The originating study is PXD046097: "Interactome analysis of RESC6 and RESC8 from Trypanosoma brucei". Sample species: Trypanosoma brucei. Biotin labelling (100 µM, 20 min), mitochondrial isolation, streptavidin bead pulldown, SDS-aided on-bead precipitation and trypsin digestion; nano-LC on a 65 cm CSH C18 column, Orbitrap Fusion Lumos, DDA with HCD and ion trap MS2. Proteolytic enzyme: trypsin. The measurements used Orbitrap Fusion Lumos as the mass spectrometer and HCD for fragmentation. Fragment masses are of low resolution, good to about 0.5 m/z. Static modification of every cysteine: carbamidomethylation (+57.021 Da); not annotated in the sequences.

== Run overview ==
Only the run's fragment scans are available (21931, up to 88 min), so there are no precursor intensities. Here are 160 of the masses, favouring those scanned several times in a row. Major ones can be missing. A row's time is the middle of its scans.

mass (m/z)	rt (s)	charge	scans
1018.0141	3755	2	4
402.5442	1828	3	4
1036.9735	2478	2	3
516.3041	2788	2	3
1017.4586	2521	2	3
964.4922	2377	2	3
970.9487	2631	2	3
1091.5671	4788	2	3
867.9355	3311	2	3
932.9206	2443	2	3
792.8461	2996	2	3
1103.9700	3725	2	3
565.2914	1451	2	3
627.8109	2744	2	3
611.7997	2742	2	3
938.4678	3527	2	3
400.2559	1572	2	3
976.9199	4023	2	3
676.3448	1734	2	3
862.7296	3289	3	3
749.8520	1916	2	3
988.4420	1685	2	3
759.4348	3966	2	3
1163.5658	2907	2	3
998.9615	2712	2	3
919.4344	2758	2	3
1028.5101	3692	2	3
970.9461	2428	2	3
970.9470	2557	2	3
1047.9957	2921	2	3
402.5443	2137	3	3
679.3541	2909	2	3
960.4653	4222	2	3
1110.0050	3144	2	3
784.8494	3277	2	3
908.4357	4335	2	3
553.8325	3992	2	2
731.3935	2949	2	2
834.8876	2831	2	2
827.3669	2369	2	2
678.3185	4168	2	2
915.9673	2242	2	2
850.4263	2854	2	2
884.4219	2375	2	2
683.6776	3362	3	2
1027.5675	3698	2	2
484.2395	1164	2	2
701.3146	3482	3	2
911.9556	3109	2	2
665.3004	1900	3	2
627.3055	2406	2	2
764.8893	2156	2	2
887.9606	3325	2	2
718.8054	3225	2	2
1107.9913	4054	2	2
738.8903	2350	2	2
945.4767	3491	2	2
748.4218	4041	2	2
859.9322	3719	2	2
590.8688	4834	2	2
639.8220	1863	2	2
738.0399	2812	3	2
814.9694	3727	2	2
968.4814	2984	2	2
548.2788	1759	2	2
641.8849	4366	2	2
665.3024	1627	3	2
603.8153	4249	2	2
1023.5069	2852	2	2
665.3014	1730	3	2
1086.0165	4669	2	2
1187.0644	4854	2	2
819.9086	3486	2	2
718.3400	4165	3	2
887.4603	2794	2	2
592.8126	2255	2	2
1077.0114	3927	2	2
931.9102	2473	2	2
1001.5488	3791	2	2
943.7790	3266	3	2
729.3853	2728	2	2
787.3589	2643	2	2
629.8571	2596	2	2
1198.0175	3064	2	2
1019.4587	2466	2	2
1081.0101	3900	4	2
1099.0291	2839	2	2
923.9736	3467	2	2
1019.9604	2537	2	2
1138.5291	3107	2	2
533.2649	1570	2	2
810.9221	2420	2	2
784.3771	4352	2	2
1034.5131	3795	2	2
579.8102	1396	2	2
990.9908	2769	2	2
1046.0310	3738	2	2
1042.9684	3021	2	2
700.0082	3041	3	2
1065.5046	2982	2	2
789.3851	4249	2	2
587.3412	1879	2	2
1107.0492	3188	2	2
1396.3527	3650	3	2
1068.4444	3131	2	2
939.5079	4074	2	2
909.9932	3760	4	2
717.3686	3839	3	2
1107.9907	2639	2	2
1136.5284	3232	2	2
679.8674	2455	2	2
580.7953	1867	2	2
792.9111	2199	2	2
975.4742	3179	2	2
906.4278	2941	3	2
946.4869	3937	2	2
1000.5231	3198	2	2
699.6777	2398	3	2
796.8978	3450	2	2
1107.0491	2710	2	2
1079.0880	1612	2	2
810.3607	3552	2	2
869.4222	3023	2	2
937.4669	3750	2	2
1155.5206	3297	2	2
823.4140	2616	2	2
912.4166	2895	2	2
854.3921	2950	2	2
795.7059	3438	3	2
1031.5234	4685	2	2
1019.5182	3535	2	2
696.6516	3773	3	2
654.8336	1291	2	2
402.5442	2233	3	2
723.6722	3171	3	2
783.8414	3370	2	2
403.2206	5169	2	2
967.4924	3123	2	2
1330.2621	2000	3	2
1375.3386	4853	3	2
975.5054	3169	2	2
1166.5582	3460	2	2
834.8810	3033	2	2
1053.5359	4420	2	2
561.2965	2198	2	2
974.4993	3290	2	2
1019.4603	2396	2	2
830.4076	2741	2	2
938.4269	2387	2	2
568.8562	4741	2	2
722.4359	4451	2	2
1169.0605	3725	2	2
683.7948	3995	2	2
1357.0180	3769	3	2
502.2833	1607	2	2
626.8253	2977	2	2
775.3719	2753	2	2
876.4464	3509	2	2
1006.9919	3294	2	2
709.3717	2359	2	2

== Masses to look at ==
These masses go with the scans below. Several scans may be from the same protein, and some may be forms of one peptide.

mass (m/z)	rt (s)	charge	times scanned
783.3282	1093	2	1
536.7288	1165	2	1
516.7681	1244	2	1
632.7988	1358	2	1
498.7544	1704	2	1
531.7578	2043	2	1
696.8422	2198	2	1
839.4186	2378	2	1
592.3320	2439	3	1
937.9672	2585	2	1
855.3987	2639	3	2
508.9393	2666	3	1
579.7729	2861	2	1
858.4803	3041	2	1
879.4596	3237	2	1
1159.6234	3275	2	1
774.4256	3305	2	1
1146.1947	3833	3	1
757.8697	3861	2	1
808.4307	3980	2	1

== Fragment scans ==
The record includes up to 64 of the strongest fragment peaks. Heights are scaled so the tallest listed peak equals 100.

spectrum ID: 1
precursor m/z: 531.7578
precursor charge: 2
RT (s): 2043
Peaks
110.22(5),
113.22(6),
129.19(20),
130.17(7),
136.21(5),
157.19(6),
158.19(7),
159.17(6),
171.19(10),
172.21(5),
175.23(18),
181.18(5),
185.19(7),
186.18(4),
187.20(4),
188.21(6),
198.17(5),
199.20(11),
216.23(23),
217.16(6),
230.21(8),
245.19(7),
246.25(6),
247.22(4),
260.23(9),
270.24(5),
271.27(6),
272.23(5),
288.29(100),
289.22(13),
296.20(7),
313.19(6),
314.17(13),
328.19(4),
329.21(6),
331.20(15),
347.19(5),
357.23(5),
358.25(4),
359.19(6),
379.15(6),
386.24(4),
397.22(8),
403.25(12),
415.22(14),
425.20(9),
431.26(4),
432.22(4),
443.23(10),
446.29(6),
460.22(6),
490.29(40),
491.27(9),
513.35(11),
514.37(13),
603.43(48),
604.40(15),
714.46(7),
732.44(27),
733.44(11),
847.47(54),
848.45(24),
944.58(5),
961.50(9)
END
Peptide matches: {"TNDELSDLR": "99%"}
Annotated peaks: 175.23 is y1 | 288.29 is y2 | 403.25 is y3 | 490.29 is y4 | 603.43 is y5 | 732.44 is y6 | 847.47 is y7 | 961.50 is y8 | 216.23 is b2 | 331.20 is b3 | 460.22 is b4 | 157.19 is y1-H2O | 158.19 is y1-NH3 | 270.24 is y2-H2O | 271.27 is y2-NH3 | 386.24 is y3-NH3 | 714.46 is y6-H2O | 415.22 is y7-H2O^2 | 944.58 is y8-NH3 | 198.17 is b2-H2O | 199.20 is b2-NH3 | 313.19 is b3-H2O | 314.17 is b3-NH3 | 443.23 is b4-NH3 | 188.21 is a2 | 491.27 is y4 M+1 | 604.40 is y5 M+1 | 733.44 is y6 M+1 | 848.45 is y7 M+1

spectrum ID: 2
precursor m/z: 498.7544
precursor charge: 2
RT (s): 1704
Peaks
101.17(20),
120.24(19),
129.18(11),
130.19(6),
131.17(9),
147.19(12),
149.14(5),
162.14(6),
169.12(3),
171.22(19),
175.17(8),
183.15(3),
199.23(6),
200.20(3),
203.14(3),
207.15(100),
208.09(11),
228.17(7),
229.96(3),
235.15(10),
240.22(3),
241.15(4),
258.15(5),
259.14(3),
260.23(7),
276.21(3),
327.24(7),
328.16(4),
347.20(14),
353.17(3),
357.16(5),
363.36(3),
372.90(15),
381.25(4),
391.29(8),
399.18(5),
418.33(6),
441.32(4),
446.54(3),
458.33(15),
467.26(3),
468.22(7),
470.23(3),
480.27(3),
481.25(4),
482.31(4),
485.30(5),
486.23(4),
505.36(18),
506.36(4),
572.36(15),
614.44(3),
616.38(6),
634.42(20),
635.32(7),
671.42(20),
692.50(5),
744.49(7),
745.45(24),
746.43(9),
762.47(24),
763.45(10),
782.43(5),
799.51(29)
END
Peptide matches: {"SFQESASIK": "99%"}
Annotated peaks: 147.19 is y1 | 260.23 is y2 | 347.20 is y3 | 418.33 is y4 | 505.36 is y5 | 634.42 is y6 | 762.47 is y7 | 235.15 is b2 | 363.36 is b3 | 129.18 is y1-H2O | 616.38 is y6-H2O | 744.49 is y7-H2O | 745.45 is y7-NH3 | 372.90 is y7-H2O^2 | 207.15 is a2 | 120.24 is Imm-F | 506.36 is y5 M+1 | 635.32 is y6 M+1 | 746.43 is y7-NH3 M+1 | 763.45 is y7 M+1

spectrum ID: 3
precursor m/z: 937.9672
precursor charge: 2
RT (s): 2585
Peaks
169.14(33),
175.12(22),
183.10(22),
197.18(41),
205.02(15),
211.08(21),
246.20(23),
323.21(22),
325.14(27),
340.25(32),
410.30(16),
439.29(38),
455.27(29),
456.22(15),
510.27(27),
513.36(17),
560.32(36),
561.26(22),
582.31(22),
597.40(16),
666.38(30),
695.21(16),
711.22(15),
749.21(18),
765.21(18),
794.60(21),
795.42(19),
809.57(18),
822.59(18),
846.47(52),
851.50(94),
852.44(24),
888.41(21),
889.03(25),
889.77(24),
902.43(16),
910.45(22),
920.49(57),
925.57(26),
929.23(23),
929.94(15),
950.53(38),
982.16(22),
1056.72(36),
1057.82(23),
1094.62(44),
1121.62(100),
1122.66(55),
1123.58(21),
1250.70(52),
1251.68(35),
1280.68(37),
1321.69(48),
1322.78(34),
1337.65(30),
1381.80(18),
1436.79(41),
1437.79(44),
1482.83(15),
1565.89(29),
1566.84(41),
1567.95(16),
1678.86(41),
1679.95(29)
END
Peptide matches: {"VPLEDAEGNVGQGVATYR": "99%"}
Annotated peaks: 175.12 is y1 | 510.27 is y4 | 666.38 is y6 | 794.60 is y7 | 851.50 is y8 | 950.53 is y9 | 1121.62 is y11 | 1250.70 is y12 | 1321.69 is y13 | 1565.89 is y15 | 1678.86 is y16 | 888.41 is y17^2 | 197.18 is b2 | 925.57 is b9 | 169.14 is a2 | 597.40 is a6 | 439.29 is y3 or b4 | 1436.79 is y14 or b15 | 929.23 is parent-H2O^2 | 852.44 is y8 M+1 | 1122.66 is y11 M+1 | 1251.68 is y12 M+1 | 1322.78 is y13 M+1 | 1679.95 is y16 M+1

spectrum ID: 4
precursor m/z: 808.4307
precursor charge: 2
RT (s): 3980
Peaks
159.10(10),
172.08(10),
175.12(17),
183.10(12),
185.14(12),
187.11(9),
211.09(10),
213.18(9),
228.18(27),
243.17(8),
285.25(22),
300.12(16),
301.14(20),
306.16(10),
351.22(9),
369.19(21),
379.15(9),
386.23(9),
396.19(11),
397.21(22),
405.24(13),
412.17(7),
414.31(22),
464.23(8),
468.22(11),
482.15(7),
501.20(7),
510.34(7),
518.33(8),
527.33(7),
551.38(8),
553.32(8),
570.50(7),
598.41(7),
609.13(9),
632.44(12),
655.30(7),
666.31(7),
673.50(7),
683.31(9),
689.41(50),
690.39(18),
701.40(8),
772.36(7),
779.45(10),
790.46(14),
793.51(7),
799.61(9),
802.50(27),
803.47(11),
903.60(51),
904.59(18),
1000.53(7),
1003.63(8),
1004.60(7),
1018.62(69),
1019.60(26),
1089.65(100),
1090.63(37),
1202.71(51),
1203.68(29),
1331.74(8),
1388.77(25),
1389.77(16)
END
Peptide matches: {"LNGELADTLGNLVMR": "99%"}
Annotated peaks: 175.12 is y1 | 306.16 is y2 | 405.24 is y3 | 518.33 is y4 | 632.44 is y5 | 689.41 is y6 | 802.50 is y7 | 903.60 is y8 | 1018.62 is y9 | 1089.65 is y10 | 1202.71 is y11 | 1331.74 is y12 | 666.31 is y12^2 | 1388.77 is y13 | 228.18 is b2 | 285.25 is b3 | 414.31 is b4 | 527.33 is b5 | 598.41 is b6 | 1000.53 is y9-H2O | 211.09 is b2-NH3 | 396.19 is b4-H2O | 397.21 is b4-NH3 | 510.34 is b5-NH3 | 386.23 is a4 | 570.50 is a6 | 799.61 is parent-H2O^2 | 690.39 is y6 M+1 | 803.47 is y7 M+1 | 904.59 is y8 M+1 | 1019.60 is y9 M+1 | 1090.63 is y10 M+1 | 1203.68 is y11 M+1 | 1389.77 is y13 M+1

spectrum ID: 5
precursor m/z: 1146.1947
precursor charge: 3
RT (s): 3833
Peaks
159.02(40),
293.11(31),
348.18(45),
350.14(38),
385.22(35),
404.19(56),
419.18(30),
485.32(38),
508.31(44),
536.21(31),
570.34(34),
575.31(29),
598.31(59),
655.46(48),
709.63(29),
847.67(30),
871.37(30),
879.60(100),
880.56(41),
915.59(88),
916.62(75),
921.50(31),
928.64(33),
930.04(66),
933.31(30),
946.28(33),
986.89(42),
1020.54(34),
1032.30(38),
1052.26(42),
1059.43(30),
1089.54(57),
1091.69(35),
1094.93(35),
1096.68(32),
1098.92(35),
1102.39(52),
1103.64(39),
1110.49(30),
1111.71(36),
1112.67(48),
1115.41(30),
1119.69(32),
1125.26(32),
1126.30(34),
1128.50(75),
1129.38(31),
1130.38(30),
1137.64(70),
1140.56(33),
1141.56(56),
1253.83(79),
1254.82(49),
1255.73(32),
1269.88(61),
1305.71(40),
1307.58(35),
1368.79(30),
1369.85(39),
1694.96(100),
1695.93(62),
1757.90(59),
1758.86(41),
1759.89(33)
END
Peptide matches: {"YEGWYSISDESFLTPQNITDGVDKDGNPCK picked at isotope +1": "85%", "another sequence or form": "15%"}
Annotated peaks: 404.19 is y3 | 575.31 is y5 | 933.31 is y8 | 1032.30 is y9 | 1089.54 is y10 | 1305.71 is y12 | 709.63 is y13^2 | 1757.90 is y16 | 879.60 is y16^2 | 930.04 is y17^2 | 986.89 is y18^2 | 1103.64 is y20^2 | 1091.69 is y29^3 | 293.11 is b2 | 350.14 is b3 | 536.21 is b4 | 871.37 is a7 | 159.02 is Imm-W | 1758.86 is y16 M+1

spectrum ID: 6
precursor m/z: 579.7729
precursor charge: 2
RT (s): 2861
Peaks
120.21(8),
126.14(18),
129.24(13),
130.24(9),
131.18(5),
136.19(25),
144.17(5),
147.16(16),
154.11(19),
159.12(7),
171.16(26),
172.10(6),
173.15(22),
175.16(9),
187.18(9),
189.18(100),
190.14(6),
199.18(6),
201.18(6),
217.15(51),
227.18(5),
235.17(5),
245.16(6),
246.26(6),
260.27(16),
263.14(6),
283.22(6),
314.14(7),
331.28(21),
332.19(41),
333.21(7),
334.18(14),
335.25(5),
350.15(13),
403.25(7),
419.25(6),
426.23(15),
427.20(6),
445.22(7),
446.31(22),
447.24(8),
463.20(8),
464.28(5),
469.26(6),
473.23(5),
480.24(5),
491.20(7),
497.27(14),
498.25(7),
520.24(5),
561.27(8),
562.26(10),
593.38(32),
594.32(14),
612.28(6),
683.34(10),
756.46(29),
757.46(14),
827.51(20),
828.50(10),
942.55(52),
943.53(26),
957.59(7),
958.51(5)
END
Peptide matches: {"SEDAYFDALK": "99%"}
Annotated peaks: 147.16 is y1 | 260.27 is y2 | 331.28 is y3 | 446.31 is y4 | 593.38 is y5 | 756.46 is y6 | 827.51 is y7 | 942.55 is y8 | 217.15 is b2 | 332.19 is b3 | 403.25 is b4 | 129.24 is y1-H2O | 199.18 is b2-H2O | 314.14 is b3-H2O | 189.18 is a2 | 120.21 is Imm-F | 136.19 is Imm-Y | 447.24 is y4 M+1 | 594.32 is y5 M+1 | 757.46 is y6 M+1 | 828.50 is y7 M+1 | 943.53 is y8 M+1

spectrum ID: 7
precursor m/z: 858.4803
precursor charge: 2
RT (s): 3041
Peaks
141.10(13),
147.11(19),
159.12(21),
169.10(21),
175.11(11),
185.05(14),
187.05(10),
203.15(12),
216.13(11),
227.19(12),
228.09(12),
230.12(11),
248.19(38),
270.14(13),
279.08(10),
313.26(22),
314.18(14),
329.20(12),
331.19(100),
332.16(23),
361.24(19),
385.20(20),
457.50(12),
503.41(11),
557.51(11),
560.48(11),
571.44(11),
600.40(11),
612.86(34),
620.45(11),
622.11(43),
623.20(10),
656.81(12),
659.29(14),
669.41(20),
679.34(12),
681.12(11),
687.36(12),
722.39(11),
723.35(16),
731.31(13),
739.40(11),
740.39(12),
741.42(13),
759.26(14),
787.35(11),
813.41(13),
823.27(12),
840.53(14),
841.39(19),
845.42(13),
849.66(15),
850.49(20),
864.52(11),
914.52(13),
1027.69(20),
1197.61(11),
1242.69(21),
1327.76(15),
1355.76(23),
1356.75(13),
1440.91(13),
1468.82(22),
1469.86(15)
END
Peptide matches: {"SRMPNINTINTLITK": "99%"}
Annotated peaks: 147.11 is y1 | 248.19 is y2 | 361.24 is y3 | 813.41 is b7 | 914.52 is b8 | 1027.69 is b9 | 571.44 is b10^2 | 1242.69 is b11 | 622.11 is b11^2 | 1355.76 is b12 | 1468.82 is b13 | 227.19 is b2-NH3 | 612.86 is b11-H2O^2 | 216.13 is a2 | 1327.76 is a12 | 849.66 is parent-H2O^2 | 1356.75 is b12 M+1 | 1469.86 is b13 M+1

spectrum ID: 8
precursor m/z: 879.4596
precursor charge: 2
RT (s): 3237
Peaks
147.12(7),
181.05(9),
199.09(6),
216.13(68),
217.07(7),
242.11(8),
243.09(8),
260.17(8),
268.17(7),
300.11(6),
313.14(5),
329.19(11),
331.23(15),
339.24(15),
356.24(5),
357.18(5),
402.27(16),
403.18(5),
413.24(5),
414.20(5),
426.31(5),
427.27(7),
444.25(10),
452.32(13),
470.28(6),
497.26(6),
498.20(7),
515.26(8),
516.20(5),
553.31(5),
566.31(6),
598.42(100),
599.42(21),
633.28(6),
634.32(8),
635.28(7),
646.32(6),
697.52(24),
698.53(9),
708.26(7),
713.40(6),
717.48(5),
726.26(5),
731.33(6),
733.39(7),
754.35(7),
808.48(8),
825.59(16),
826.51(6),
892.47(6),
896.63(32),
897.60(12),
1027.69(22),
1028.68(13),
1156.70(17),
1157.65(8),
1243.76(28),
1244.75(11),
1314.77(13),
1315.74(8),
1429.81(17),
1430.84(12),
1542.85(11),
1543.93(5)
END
Peptide matches: {"SQLDASEMAQVPVAALK": "99%"}
Annotated peaks: 147.12 is y1 | 260.17 is y2 | 331.23 is y3 | 402.27 is y4 | 598.42 is y6 | 697.52 is y7 | 825.59 is y8 | 413.24 is y8^2 | 896.63 is y9 | 1027.69 is y10 | 1156.70 is y11 | 1243.76 is y12 | 1314.77 is y13 | 1429.81 is y14 | 1542.85 is y15 | 216.13 is b2 | 329.19 is b3 | 444.25 is b4 | 515.26 is b5 | 731.33 is b7 | 808.48 is y8-NH3 | 199.09 is b2-NH3 | 426.31 is b4-H2O | 427.27 is b4-NH3 | 497.26 is b5-H2O | 498.20 is b5-NH3 | 713.40 is b7-H2O | 403.18 is y4 M+1 | 599.42 is y6 M+1 | 698.53 is y7 M+1 | 826.51 is y8 M+1 | 897.60 is y9 M+1 | 1028.68 is y10 M+1 | 1157.65 is y11 M+1 | 1244.75 is y12 M+1 | 1315.74 is y13 M+1 | 1430.84 is y14 M+1 | 1543.93 is y15 M+1

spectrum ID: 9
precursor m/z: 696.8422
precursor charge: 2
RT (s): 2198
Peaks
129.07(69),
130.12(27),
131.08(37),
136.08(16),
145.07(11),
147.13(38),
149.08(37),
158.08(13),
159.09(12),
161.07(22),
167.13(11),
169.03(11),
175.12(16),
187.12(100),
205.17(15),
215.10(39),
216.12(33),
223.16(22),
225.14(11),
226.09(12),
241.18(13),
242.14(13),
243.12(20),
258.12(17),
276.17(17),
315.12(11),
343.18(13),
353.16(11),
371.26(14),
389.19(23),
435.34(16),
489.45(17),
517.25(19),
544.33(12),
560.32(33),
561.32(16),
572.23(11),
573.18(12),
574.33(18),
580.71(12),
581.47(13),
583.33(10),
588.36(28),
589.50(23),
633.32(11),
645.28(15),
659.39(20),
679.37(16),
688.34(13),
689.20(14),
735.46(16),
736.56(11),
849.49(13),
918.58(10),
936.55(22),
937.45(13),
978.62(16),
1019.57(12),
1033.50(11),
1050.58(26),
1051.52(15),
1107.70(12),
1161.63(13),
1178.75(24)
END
Peptide matches: {"DVQNSNFAQIEK": "99%"}
Annotated peaks: 147.13 is y1 | 276.17 is y2 | 389.19 is y3 | 517.25 is y4 | 588.36 is y5 | 735.46 is y6 | 849.49 is y7 | 936.55 is y8 | 1050.58 is y9 | 215.10 is b2 | 343.18 is b3 | 544.33 is b5 | 129.07 is y1-H2O | 258.12 is y2-H2O | 371.26 is y3-H2O | 1033.50 is y9-NH3 | 187.12 is a2 | 315.12 is a3 | 937.45 is y8 M+1 | 1051.52 is y9 M+1

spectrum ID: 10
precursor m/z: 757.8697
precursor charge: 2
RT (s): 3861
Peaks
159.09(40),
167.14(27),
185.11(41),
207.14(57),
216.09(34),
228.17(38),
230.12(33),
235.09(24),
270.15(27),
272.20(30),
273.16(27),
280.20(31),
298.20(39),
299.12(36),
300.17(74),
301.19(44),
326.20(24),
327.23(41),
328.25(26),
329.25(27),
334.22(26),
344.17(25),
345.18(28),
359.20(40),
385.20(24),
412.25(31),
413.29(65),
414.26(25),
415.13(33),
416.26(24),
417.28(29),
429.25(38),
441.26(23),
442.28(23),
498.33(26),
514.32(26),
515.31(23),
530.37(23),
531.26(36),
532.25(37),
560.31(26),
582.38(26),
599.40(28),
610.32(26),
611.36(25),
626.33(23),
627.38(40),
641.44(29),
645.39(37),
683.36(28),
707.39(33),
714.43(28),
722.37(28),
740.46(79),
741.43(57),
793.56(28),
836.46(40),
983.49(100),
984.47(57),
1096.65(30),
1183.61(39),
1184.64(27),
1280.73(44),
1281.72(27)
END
Peptide matches: {"SFPSIFEFNSPSR": "99%"}
Annotated peaks: 359.20 is y3 | 560.31 is y5 | 707.39 is y6 | 836.46 is y7 | 983.49 is y8 | 1096.65 is y9 | 1183.61 is y10 | 1280.73 is y11 | 714.43 is y12^2 | 235.09 is b2 | 532.25 is b5 | 345.18 is y6-H2O^2 | 514.32 is b5-H2O | 207.14 is a2 | 984.47 is y8 M+1 | 1184.64 is y10 M+1 | 1281.72 is y11 M+1

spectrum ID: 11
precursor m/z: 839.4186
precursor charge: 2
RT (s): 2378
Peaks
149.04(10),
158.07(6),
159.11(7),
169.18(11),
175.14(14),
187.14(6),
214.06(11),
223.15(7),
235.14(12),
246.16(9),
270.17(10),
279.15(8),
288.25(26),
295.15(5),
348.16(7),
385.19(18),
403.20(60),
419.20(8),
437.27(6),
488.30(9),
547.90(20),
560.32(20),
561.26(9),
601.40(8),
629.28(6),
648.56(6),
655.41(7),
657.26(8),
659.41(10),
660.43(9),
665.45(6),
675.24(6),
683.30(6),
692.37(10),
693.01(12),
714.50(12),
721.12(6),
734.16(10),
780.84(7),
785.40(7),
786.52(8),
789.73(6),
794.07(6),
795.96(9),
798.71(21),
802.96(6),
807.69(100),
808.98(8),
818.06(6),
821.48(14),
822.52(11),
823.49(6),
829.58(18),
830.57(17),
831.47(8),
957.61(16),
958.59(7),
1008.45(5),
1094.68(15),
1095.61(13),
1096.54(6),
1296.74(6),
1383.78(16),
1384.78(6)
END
Peptide matches: {"FM[Oxidation]SSDHKDLIAELR": "99%"}
Annotated peaks: 175.14 is y1 | 288.25 is y2 | 488.30 is y4 | 601.40 is y5 | 714.50 is y6 | 829.58 is y7 | 957.61 is y8 | 1094.68 is y9 | 547.90 is y9^2 | 1296.74 is y11 | 1383.78 is y12 | 692.37 is y12^2 | 295.15 is b2 | 158.07 is y1-NH3 | 270.17 is y2-H2O | 958.59 is y8 M+1 | 1384.78 is y12 M+1

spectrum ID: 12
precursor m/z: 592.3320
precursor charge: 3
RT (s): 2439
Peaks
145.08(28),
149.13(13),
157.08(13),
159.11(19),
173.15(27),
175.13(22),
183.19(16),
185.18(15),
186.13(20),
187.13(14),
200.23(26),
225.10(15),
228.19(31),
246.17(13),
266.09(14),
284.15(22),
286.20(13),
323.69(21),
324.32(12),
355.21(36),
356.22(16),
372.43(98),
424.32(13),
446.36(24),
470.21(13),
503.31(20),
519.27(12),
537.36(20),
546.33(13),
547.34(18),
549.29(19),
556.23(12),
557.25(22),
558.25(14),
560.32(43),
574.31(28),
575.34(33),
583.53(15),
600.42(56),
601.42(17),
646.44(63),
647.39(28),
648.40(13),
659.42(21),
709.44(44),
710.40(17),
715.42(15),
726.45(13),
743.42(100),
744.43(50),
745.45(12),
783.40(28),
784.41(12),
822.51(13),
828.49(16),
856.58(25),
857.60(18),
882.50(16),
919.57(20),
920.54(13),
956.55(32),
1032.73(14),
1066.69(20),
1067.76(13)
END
Peptide matches: {"TALASHQPILPPSVSTR": "99%"}
Annotated peaks: 175.13 is y1 | 549.29 is y5 | 646.44 is y6 | 323.69 is y6^2 | 743.42 is y7 | 372.43 is y7^2 | 856.58 is y8 | 1066.69 is y10 | 173.15 is b2 | 286.20 is b3 | 709.44 is b7 | 355.21 is b7^2 | 919.57 is b9 | 1032.73 is b10 | 726.45 is y7-NH3 | 145.08 is a2 | 647.39 is y6 M+1 | 710.40 is b7 M+1 | 744.43 is y7 M+1 | 857.60 is y8 M+1 | 920.54 is b9 M+1 | 1067.76 is y10 M+1

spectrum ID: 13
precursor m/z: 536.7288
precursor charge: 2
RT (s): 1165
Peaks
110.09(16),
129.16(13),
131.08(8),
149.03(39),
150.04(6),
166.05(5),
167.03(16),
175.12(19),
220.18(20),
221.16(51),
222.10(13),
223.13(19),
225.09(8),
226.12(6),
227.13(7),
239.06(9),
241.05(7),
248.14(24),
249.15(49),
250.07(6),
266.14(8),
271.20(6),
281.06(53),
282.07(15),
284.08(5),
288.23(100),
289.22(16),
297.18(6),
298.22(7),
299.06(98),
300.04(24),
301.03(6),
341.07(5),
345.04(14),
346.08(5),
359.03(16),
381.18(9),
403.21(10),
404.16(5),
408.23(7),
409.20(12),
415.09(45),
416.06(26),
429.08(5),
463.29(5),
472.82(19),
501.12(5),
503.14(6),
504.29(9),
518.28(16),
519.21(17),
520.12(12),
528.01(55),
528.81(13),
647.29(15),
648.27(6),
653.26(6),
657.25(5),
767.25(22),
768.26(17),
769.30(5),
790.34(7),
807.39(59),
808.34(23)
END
Peptide matches: {"QHCEDDLR": "99%"}
Annotated peaks: 175.12 is y1 | 288.23 is y2 | 403.21 is y3 | 518.28 is y4 | 647.29 is y5 | 807.39 is y6 | 472.82 is y7^2 | 266.14 is b2 | 271.20 is y2-NH3 | 790.34 is y6-NH3 | 248.14 is b2-H2O | 249.15 is b2-NH3 | 408.23 is b3-H2O | 409.20 is b3-NH3 | 653.26 is b5-NH3 | 767.25 is b6-H2O | 528.01 is parent-H2O^2 | 110.09 is Imm-H | 648.27 is y5 M+1 | 808.34 is y6 M+1

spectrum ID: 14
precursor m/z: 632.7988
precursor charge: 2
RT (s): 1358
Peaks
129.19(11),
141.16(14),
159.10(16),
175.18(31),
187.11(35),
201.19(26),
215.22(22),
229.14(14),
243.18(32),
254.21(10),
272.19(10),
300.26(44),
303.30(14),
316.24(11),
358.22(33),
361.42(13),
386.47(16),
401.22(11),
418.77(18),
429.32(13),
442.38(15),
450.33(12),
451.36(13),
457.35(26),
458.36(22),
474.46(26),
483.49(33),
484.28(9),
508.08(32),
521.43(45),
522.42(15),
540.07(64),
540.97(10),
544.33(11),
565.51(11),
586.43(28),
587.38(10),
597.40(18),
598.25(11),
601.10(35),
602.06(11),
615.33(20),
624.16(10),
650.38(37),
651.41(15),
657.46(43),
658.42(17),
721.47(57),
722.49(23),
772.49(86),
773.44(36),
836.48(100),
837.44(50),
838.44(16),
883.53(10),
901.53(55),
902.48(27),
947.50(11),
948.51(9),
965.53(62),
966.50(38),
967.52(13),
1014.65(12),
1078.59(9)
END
Peptide matches: {"ADLEDAEAM[Oxidation]KR": "99%"}
Annotated peaks: 175.18 is y1 | 303.30 is y2 | 450.33 is y3 | 521.43 is y4 | 650.38 is y5 | 721.47 is y6 | 361.42 is y6^2 | 836.48 is y7 | 418.77 is y7^2 | 965.53 is y8 | 483.49 is y8^2 | 1078.59 is y9 | 540.07 is y9^2 | 187.11 is b2 | 300.26 is b3 | 429.32 is b4 | 544.33 is b5 | 615.33 is b6 | 947.50 is y8-H2O | 159.10 is a2 | 272.19 is a3 | 401.22 is a4 | 597.40 is y10^2 or b6-H2O | 624.16 is parent-H2O^2 | 522.42 is y4 M+1 | 651.41 is y5 M+1 | 722.49 is y6 M+1 | 837.44 is y7 M+1 | 966.50 is y8 M+1

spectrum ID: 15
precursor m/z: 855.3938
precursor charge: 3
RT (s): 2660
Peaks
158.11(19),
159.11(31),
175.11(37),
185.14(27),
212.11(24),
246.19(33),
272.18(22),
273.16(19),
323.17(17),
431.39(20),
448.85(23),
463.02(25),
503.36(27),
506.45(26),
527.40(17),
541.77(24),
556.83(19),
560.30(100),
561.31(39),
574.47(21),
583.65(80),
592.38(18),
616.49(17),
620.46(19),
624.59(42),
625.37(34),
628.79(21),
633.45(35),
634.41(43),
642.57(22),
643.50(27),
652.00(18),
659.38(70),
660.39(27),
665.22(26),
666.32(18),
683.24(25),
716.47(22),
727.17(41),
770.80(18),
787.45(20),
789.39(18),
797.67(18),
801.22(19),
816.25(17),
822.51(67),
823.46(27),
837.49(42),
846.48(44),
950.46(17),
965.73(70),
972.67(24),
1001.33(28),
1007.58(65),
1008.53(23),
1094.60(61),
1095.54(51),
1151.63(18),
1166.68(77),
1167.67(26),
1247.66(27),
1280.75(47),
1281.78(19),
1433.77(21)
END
Peptide matches: no reliable match

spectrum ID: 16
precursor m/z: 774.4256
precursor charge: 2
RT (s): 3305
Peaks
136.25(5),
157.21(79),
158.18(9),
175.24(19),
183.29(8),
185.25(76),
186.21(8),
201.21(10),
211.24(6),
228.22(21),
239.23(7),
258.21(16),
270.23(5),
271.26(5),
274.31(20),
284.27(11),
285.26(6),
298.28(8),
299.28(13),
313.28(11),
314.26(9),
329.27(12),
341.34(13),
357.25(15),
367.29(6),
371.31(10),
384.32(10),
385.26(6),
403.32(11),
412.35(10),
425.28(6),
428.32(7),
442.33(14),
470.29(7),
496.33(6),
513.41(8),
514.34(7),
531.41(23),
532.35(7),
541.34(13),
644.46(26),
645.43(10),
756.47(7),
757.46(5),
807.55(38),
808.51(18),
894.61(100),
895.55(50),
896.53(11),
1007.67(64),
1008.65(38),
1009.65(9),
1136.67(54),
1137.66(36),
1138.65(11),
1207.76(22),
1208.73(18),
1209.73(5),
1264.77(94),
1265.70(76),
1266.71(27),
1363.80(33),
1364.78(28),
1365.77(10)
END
Peptide matches: {"AIVGAELSYIQEVR": "99%"}
Annotated peaks: 175.24 is y1 | 274.31 is y2 | 403.32 is y3 | 531.41 is y4 | 644.46 is y5 | 807.55 is y6 | 894.61 is y7 | 1007.67 is y8 | 1136.67 is y9 | 1207.76 is y10 | 1264.77 is y11 | 1363.80 is y12 | 185.25 is b2 | 284.27 is b3 | 341.34 is b4 | 412.35 is b5 | 541.34 is b6 | 157.21 is a2 | 313.28 is a4 | 384.32 is a5 | 513.41 is a6 or y4-H2O | 136.25 is Imm-Y | 532.35 is y4 M+1 | 645.43 is y5 M+1 | 808.51 is y6 M+1 | 895.55 is y7 M+1 | 1008.65 is y8 M+1 | 1137.66 is y9 M+1 | 1208.73 is y10 M+1 | 1265.70 is y11 M+1 | 1364.78 is y12 M+1

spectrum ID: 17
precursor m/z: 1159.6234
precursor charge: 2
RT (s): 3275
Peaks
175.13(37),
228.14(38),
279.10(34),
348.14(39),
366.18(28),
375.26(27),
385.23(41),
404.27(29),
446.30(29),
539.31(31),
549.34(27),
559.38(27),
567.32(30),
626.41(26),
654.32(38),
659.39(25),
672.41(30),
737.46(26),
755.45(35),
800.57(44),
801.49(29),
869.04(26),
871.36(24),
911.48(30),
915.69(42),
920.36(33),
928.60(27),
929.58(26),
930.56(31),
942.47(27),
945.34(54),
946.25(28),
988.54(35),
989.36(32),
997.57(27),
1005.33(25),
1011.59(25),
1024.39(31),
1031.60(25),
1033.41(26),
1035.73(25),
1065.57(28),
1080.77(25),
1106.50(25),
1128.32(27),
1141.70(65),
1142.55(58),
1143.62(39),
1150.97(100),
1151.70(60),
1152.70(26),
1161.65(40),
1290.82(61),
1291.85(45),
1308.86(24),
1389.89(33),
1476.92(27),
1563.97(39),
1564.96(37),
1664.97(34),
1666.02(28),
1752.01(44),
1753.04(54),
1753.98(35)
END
Peptide matches: {"GTLASHSTSSVFLDDKLLASIR": "99%"}
Annotated peaks: 175.13 is y1 | 375.26 is y3 | 446.30 is y4 | 559.38 is y5 | 672.41 is y6 | 800.57 is y7 | 915.69 is y8 | 1290.82 is y11 | 1389.89 is y12 | 1476.92 is y13 | 1563.97 is y14 | 1664.97 is y15 | 1752.01 is y16 | 945.34 is y17^2 | 988.54 is y18^2 | 1024.39 is y19^2 | 1080.77 is y20^2 | 567.32 is b6 | 654.32 is b7 | 755.45 is b8 | 549.34 is b6-H2O | 737.46 is b8-H2O | 911.48 is b10-H2O | 539.31 is a6 | 626.41 is a7 | 1150.97 is parent-H2O^2 | 1291.85 is y11 M+1 | 1564.96 is y14 M+1 | 1666.02 is y15 M+1 | 1753.04 is y16 M+1

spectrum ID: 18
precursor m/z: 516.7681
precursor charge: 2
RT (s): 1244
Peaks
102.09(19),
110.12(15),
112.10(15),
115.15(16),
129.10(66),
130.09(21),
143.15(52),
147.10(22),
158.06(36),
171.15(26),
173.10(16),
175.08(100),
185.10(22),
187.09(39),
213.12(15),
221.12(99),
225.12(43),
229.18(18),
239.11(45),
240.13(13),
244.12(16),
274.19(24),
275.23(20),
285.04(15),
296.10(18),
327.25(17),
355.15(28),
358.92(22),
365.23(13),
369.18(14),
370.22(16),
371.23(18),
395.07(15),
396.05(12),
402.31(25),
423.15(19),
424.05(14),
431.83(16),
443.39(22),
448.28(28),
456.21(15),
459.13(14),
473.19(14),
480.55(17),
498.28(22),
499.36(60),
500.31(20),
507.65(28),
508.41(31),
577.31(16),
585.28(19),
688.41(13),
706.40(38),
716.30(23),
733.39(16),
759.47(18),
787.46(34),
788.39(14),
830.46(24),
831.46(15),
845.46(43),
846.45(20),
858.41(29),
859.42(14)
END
Peptide matches: {"AVREEMAAR": "99%"}
Annotated peaks: 175.08 is y1 | 448.28 is y4 | 577.31 is y5 | 706.40 is y6 | 431.83 is y7^2 | 171.15 is b2 | 327.25 is b3 | 456.21 is b4 | 585.28 is b5 | 716.30 is b6 | 787.46 is b7 | 858.41 is b8 | 143.15 is a2 | 507.65 is parent-H2O^2 | 788.39 is b7 M+1 | 859.42 is b8 M+1

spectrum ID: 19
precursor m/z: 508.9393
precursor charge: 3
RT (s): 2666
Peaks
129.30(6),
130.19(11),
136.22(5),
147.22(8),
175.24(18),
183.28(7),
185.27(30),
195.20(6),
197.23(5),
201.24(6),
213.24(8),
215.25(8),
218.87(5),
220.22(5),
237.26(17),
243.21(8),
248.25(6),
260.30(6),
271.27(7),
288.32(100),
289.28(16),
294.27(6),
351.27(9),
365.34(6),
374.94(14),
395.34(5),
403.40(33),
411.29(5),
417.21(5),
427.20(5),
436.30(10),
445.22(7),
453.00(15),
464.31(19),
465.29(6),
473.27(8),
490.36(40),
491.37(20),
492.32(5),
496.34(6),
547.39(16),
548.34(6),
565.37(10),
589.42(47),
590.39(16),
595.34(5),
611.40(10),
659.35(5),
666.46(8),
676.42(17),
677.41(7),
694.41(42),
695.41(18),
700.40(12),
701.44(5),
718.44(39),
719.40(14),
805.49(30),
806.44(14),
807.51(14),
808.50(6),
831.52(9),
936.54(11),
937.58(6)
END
Peptide matches: {"VHGGITELEVSDIR": "99%"}
Annotated peaks: 175.24 is y1 | 288.32 is y2 | 403.40 is y3 | 490.36 is y4 | 589.42 is y5 | 718.44 is y6 | 831.52 is y7 | 237.26 is b2 | 294.27 is b3 | 351.27 is b4 | 464.31 is b5 | 565.37 is b6 | 694.41 is b7 | 807.51 is b8 | 936.54 is b9 | 271.27 is y2-NH3 | 700.40 is y6-H2O | 547.39 is b6-H2O | 395.34 is b8-H2O^2 | 465.29 is b5 M+1 | 548.34 is b6-H2O M+1 | 590.39 is y5 M+1 | 695.41 is b7 M+1 | 719.40 is y6 M+1 | 808.50 is b8 M+1 | 937.58 is b9 M+1

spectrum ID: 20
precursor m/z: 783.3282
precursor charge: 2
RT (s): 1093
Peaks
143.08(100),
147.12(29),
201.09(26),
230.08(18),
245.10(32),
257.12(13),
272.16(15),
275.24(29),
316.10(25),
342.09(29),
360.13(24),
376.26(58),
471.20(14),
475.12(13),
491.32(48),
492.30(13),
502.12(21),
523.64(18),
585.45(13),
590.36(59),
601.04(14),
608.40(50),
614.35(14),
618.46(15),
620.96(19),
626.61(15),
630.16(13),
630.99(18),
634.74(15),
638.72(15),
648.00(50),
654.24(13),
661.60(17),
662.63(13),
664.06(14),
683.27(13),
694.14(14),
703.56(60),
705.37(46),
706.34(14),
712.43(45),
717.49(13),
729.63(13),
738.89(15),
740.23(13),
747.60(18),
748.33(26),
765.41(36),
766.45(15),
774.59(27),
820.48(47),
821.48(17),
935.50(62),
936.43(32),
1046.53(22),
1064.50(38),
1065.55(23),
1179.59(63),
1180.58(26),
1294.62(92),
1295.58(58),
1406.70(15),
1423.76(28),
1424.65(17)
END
Peptide matches: unknown

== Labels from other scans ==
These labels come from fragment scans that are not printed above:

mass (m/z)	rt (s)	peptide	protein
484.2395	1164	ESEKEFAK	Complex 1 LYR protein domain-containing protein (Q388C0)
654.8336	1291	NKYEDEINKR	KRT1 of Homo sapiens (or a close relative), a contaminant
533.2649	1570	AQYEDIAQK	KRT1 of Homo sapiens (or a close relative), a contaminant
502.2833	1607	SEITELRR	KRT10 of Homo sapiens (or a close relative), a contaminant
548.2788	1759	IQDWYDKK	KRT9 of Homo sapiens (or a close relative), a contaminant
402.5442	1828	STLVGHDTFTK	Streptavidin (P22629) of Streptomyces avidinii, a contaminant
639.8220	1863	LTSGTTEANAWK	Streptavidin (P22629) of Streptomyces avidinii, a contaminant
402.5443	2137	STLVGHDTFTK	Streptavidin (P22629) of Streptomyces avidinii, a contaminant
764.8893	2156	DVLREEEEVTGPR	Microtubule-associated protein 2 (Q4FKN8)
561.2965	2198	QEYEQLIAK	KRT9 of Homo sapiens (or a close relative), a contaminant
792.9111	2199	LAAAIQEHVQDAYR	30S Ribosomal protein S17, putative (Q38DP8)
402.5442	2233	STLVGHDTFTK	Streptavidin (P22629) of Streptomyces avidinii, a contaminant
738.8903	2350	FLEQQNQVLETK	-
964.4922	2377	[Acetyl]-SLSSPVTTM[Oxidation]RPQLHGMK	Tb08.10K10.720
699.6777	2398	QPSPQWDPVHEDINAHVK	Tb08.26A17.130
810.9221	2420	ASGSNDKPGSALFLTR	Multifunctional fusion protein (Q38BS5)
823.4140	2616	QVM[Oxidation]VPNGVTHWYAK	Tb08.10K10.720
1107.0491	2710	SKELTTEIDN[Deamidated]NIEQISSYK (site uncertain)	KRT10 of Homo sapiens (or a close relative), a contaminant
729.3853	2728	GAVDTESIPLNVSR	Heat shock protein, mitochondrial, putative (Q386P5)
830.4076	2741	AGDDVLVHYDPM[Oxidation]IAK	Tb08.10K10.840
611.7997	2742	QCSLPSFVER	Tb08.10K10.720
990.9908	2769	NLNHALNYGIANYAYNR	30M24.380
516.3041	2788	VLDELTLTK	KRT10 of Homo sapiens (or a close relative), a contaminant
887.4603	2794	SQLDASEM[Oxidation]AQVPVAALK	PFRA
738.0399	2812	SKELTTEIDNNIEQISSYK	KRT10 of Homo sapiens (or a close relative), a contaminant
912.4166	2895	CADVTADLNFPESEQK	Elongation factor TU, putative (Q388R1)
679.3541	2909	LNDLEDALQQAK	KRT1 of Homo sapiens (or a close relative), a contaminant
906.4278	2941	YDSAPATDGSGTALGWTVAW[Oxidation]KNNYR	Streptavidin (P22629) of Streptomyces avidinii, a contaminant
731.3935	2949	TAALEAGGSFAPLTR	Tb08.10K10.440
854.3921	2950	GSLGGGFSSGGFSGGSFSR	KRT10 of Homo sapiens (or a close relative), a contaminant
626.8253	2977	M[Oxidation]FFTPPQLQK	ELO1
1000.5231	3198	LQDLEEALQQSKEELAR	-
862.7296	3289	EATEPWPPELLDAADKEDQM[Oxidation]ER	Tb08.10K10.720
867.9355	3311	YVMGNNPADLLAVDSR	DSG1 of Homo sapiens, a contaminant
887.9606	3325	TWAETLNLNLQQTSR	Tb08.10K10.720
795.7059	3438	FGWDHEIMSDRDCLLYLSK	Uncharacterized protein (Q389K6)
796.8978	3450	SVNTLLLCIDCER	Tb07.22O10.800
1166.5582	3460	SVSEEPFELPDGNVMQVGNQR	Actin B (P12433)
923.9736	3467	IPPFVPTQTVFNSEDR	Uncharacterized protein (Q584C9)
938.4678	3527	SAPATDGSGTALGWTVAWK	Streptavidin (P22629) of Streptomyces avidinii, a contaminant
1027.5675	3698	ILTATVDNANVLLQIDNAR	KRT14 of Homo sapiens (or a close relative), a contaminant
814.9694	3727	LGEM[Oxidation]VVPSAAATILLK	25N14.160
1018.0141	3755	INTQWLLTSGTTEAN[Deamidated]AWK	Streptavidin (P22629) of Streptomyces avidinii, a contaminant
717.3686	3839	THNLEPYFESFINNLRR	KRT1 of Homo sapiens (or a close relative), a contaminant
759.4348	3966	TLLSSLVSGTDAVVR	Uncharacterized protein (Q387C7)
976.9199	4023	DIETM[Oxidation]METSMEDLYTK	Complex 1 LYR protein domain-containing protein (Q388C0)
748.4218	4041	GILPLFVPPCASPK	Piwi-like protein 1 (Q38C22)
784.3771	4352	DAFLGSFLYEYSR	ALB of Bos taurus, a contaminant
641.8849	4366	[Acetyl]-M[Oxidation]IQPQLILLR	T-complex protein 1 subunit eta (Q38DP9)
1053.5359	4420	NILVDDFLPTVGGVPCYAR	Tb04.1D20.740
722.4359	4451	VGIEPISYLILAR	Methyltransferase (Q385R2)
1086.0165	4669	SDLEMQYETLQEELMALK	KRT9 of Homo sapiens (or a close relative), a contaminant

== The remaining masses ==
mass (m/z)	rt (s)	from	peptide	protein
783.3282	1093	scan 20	unassigned	-
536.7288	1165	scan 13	QHCEDDLR	PFRA
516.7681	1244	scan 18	AVREEMAAR	60S ribosomal protein L24, putative (Q38B56)
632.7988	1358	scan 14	ADLEDAEAM[Oxidation]KR	PFRA
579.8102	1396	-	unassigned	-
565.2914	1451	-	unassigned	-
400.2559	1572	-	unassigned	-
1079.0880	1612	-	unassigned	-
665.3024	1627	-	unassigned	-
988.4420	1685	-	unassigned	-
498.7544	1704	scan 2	SFQESASIK	PFRA
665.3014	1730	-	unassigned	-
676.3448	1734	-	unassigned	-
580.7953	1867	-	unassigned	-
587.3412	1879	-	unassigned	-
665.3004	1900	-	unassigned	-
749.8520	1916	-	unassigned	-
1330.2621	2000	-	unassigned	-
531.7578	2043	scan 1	TNDELSDLR	PFRA
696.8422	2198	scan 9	DVQNSNFAQIEK	Dihydrolipoamide acetyltransferase component of pyruvate dehydrogenase complex (Q383B2)
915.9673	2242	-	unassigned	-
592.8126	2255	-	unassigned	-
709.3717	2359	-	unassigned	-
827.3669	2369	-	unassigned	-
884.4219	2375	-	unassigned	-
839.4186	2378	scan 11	FM[Oxidation]SSDHKDLIAELR	Tb03.25B21.124
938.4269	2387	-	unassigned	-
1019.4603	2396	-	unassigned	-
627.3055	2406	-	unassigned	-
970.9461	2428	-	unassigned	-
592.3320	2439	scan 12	TALASHQPILPPSVSTR	Tb03.25B21.124
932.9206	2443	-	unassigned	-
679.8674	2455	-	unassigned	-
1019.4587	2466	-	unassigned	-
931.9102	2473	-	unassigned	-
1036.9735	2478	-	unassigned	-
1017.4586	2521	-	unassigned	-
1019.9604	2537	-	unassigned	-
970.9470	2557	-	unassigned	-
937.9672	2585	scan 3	VPLEDAEGNVGQGVATYR	Tb07.29K4.60
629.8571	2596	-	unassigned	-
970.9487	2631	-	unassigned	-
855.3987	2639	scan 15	unassigned	-
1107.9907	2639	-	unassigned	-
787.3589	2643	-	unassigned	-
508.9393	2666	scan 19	VHGGITELEVSDIR	Tb03.25B21.124
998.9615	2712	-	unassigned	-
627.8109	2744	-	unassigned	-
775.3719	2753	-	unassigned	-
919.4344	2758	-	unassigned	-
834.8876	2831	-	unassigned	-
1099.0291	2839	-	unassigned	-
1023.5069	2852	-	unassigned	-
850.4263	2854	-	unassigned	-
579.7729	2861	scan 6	SEDAYFDALK	Tb03.25B21.124
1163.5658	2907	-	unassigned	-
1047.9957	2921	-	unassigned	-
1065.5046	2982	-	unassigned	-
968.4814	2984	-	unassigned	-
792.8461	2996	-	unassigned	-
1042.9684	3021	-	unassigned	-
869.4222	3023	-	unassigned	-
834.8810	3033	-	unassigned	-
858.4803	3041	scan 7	SRMPNINTINTLITK	Tb03.25B21.124
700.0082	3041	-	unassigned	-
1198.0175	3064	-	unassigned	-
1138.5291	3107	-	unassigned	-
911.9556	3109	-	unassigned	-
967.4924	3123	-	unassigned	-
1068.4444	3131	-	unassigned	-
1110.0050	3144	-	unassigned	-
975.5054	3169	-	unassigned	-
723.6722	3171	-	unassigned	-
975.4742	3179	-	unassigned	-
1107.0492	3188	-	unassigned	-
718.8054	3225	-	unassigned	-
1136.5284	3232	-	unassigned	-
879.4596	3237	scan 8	SQLDASEMAQVPVAALK	PFRA
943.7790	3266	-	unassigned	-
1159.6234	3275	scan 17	GTLASHSTSSVFLDDKLLASIR	Tb03.25B21.124
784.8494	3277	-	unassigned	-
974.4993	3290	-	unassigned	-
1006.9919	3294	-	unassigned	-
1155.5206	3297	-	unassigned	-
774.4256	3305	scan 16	AIVGAELSYIQEVR	60S ribosomal protein L24, putative (Q38B56)
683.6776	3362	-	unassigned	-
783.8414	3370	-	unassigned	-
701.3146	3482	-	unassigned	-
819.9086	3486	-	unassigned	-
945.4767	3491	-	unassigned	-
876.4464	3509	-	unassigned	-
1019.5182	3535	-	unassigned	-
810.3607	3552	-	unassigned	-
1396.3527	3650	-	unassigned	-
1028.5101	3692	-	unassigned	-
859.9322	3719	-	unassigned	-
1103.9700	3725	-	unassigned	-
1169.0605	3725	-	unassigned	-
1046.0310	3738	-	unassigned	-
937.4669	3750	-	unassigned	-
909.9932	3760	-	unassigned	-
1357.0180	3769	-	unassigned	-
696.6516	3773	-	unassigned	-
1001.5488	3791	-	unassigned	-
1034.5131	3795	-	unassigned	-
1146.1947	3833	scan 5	YEGWYSISDESFLTPQNITDGVDKDGNPCK picked at isotope +1	methionine--tRNA ligase (Q38C91)
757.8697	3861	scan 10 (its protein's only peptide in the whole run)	SFPSIFEFNSPSR	Tb06.4M18.520 (rests on one peptide)
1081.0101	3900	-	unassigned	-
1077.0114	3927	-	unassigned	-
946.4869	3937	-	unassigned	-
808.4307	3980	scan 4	LNGELADTLGNLVMR	methionine--tRNA ligase (Q38C91)
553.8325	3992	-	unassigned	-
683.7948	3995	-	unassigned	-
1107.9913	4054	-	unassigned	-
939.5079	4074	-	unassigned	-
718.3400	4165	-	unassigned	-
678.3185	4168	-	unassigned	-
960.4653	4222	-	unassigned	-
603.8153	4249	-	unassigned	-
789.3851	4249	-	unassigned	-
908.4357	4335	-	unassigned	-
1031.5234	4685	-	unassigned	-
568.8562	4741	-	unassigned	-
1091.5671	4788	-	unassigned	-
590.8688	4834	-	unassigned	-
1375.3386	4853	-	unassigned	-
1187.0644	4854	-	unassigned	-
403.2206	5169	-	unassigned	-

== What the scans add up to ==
- Scans 1, 2, 8, 13 and 14: 5 peptides of 69 kDa paraflagellar rod protein (PFRA, P22225). These scans cover residues 167-183, 276-284, 292-299, 308-318 and 428-436 of its 600 residues.
- Scans 4 and 5: 2 peptides of methionine--tRNA ligase (Tb10.70.6470, Q38C91). These scans cover residues 359-388 and 602-616 of its 773 residues.
- Scans 6, 7, 11, 12, 17 and 19: 6 peptides of Uncharacterized protein (Tb03.25B21.124, Q57XJ6). These scans cover residues 10-26, 38-52, 121-134, 301-322, 340-353 and 367-376 of its 483 residues.
- Scans 16 and 18: 2 peptides of 60S ribosomal protein L24, putative (Tb10.70.1540, Q38B56). These scans cover residues 85-98 and 112-120 of its 125 residues.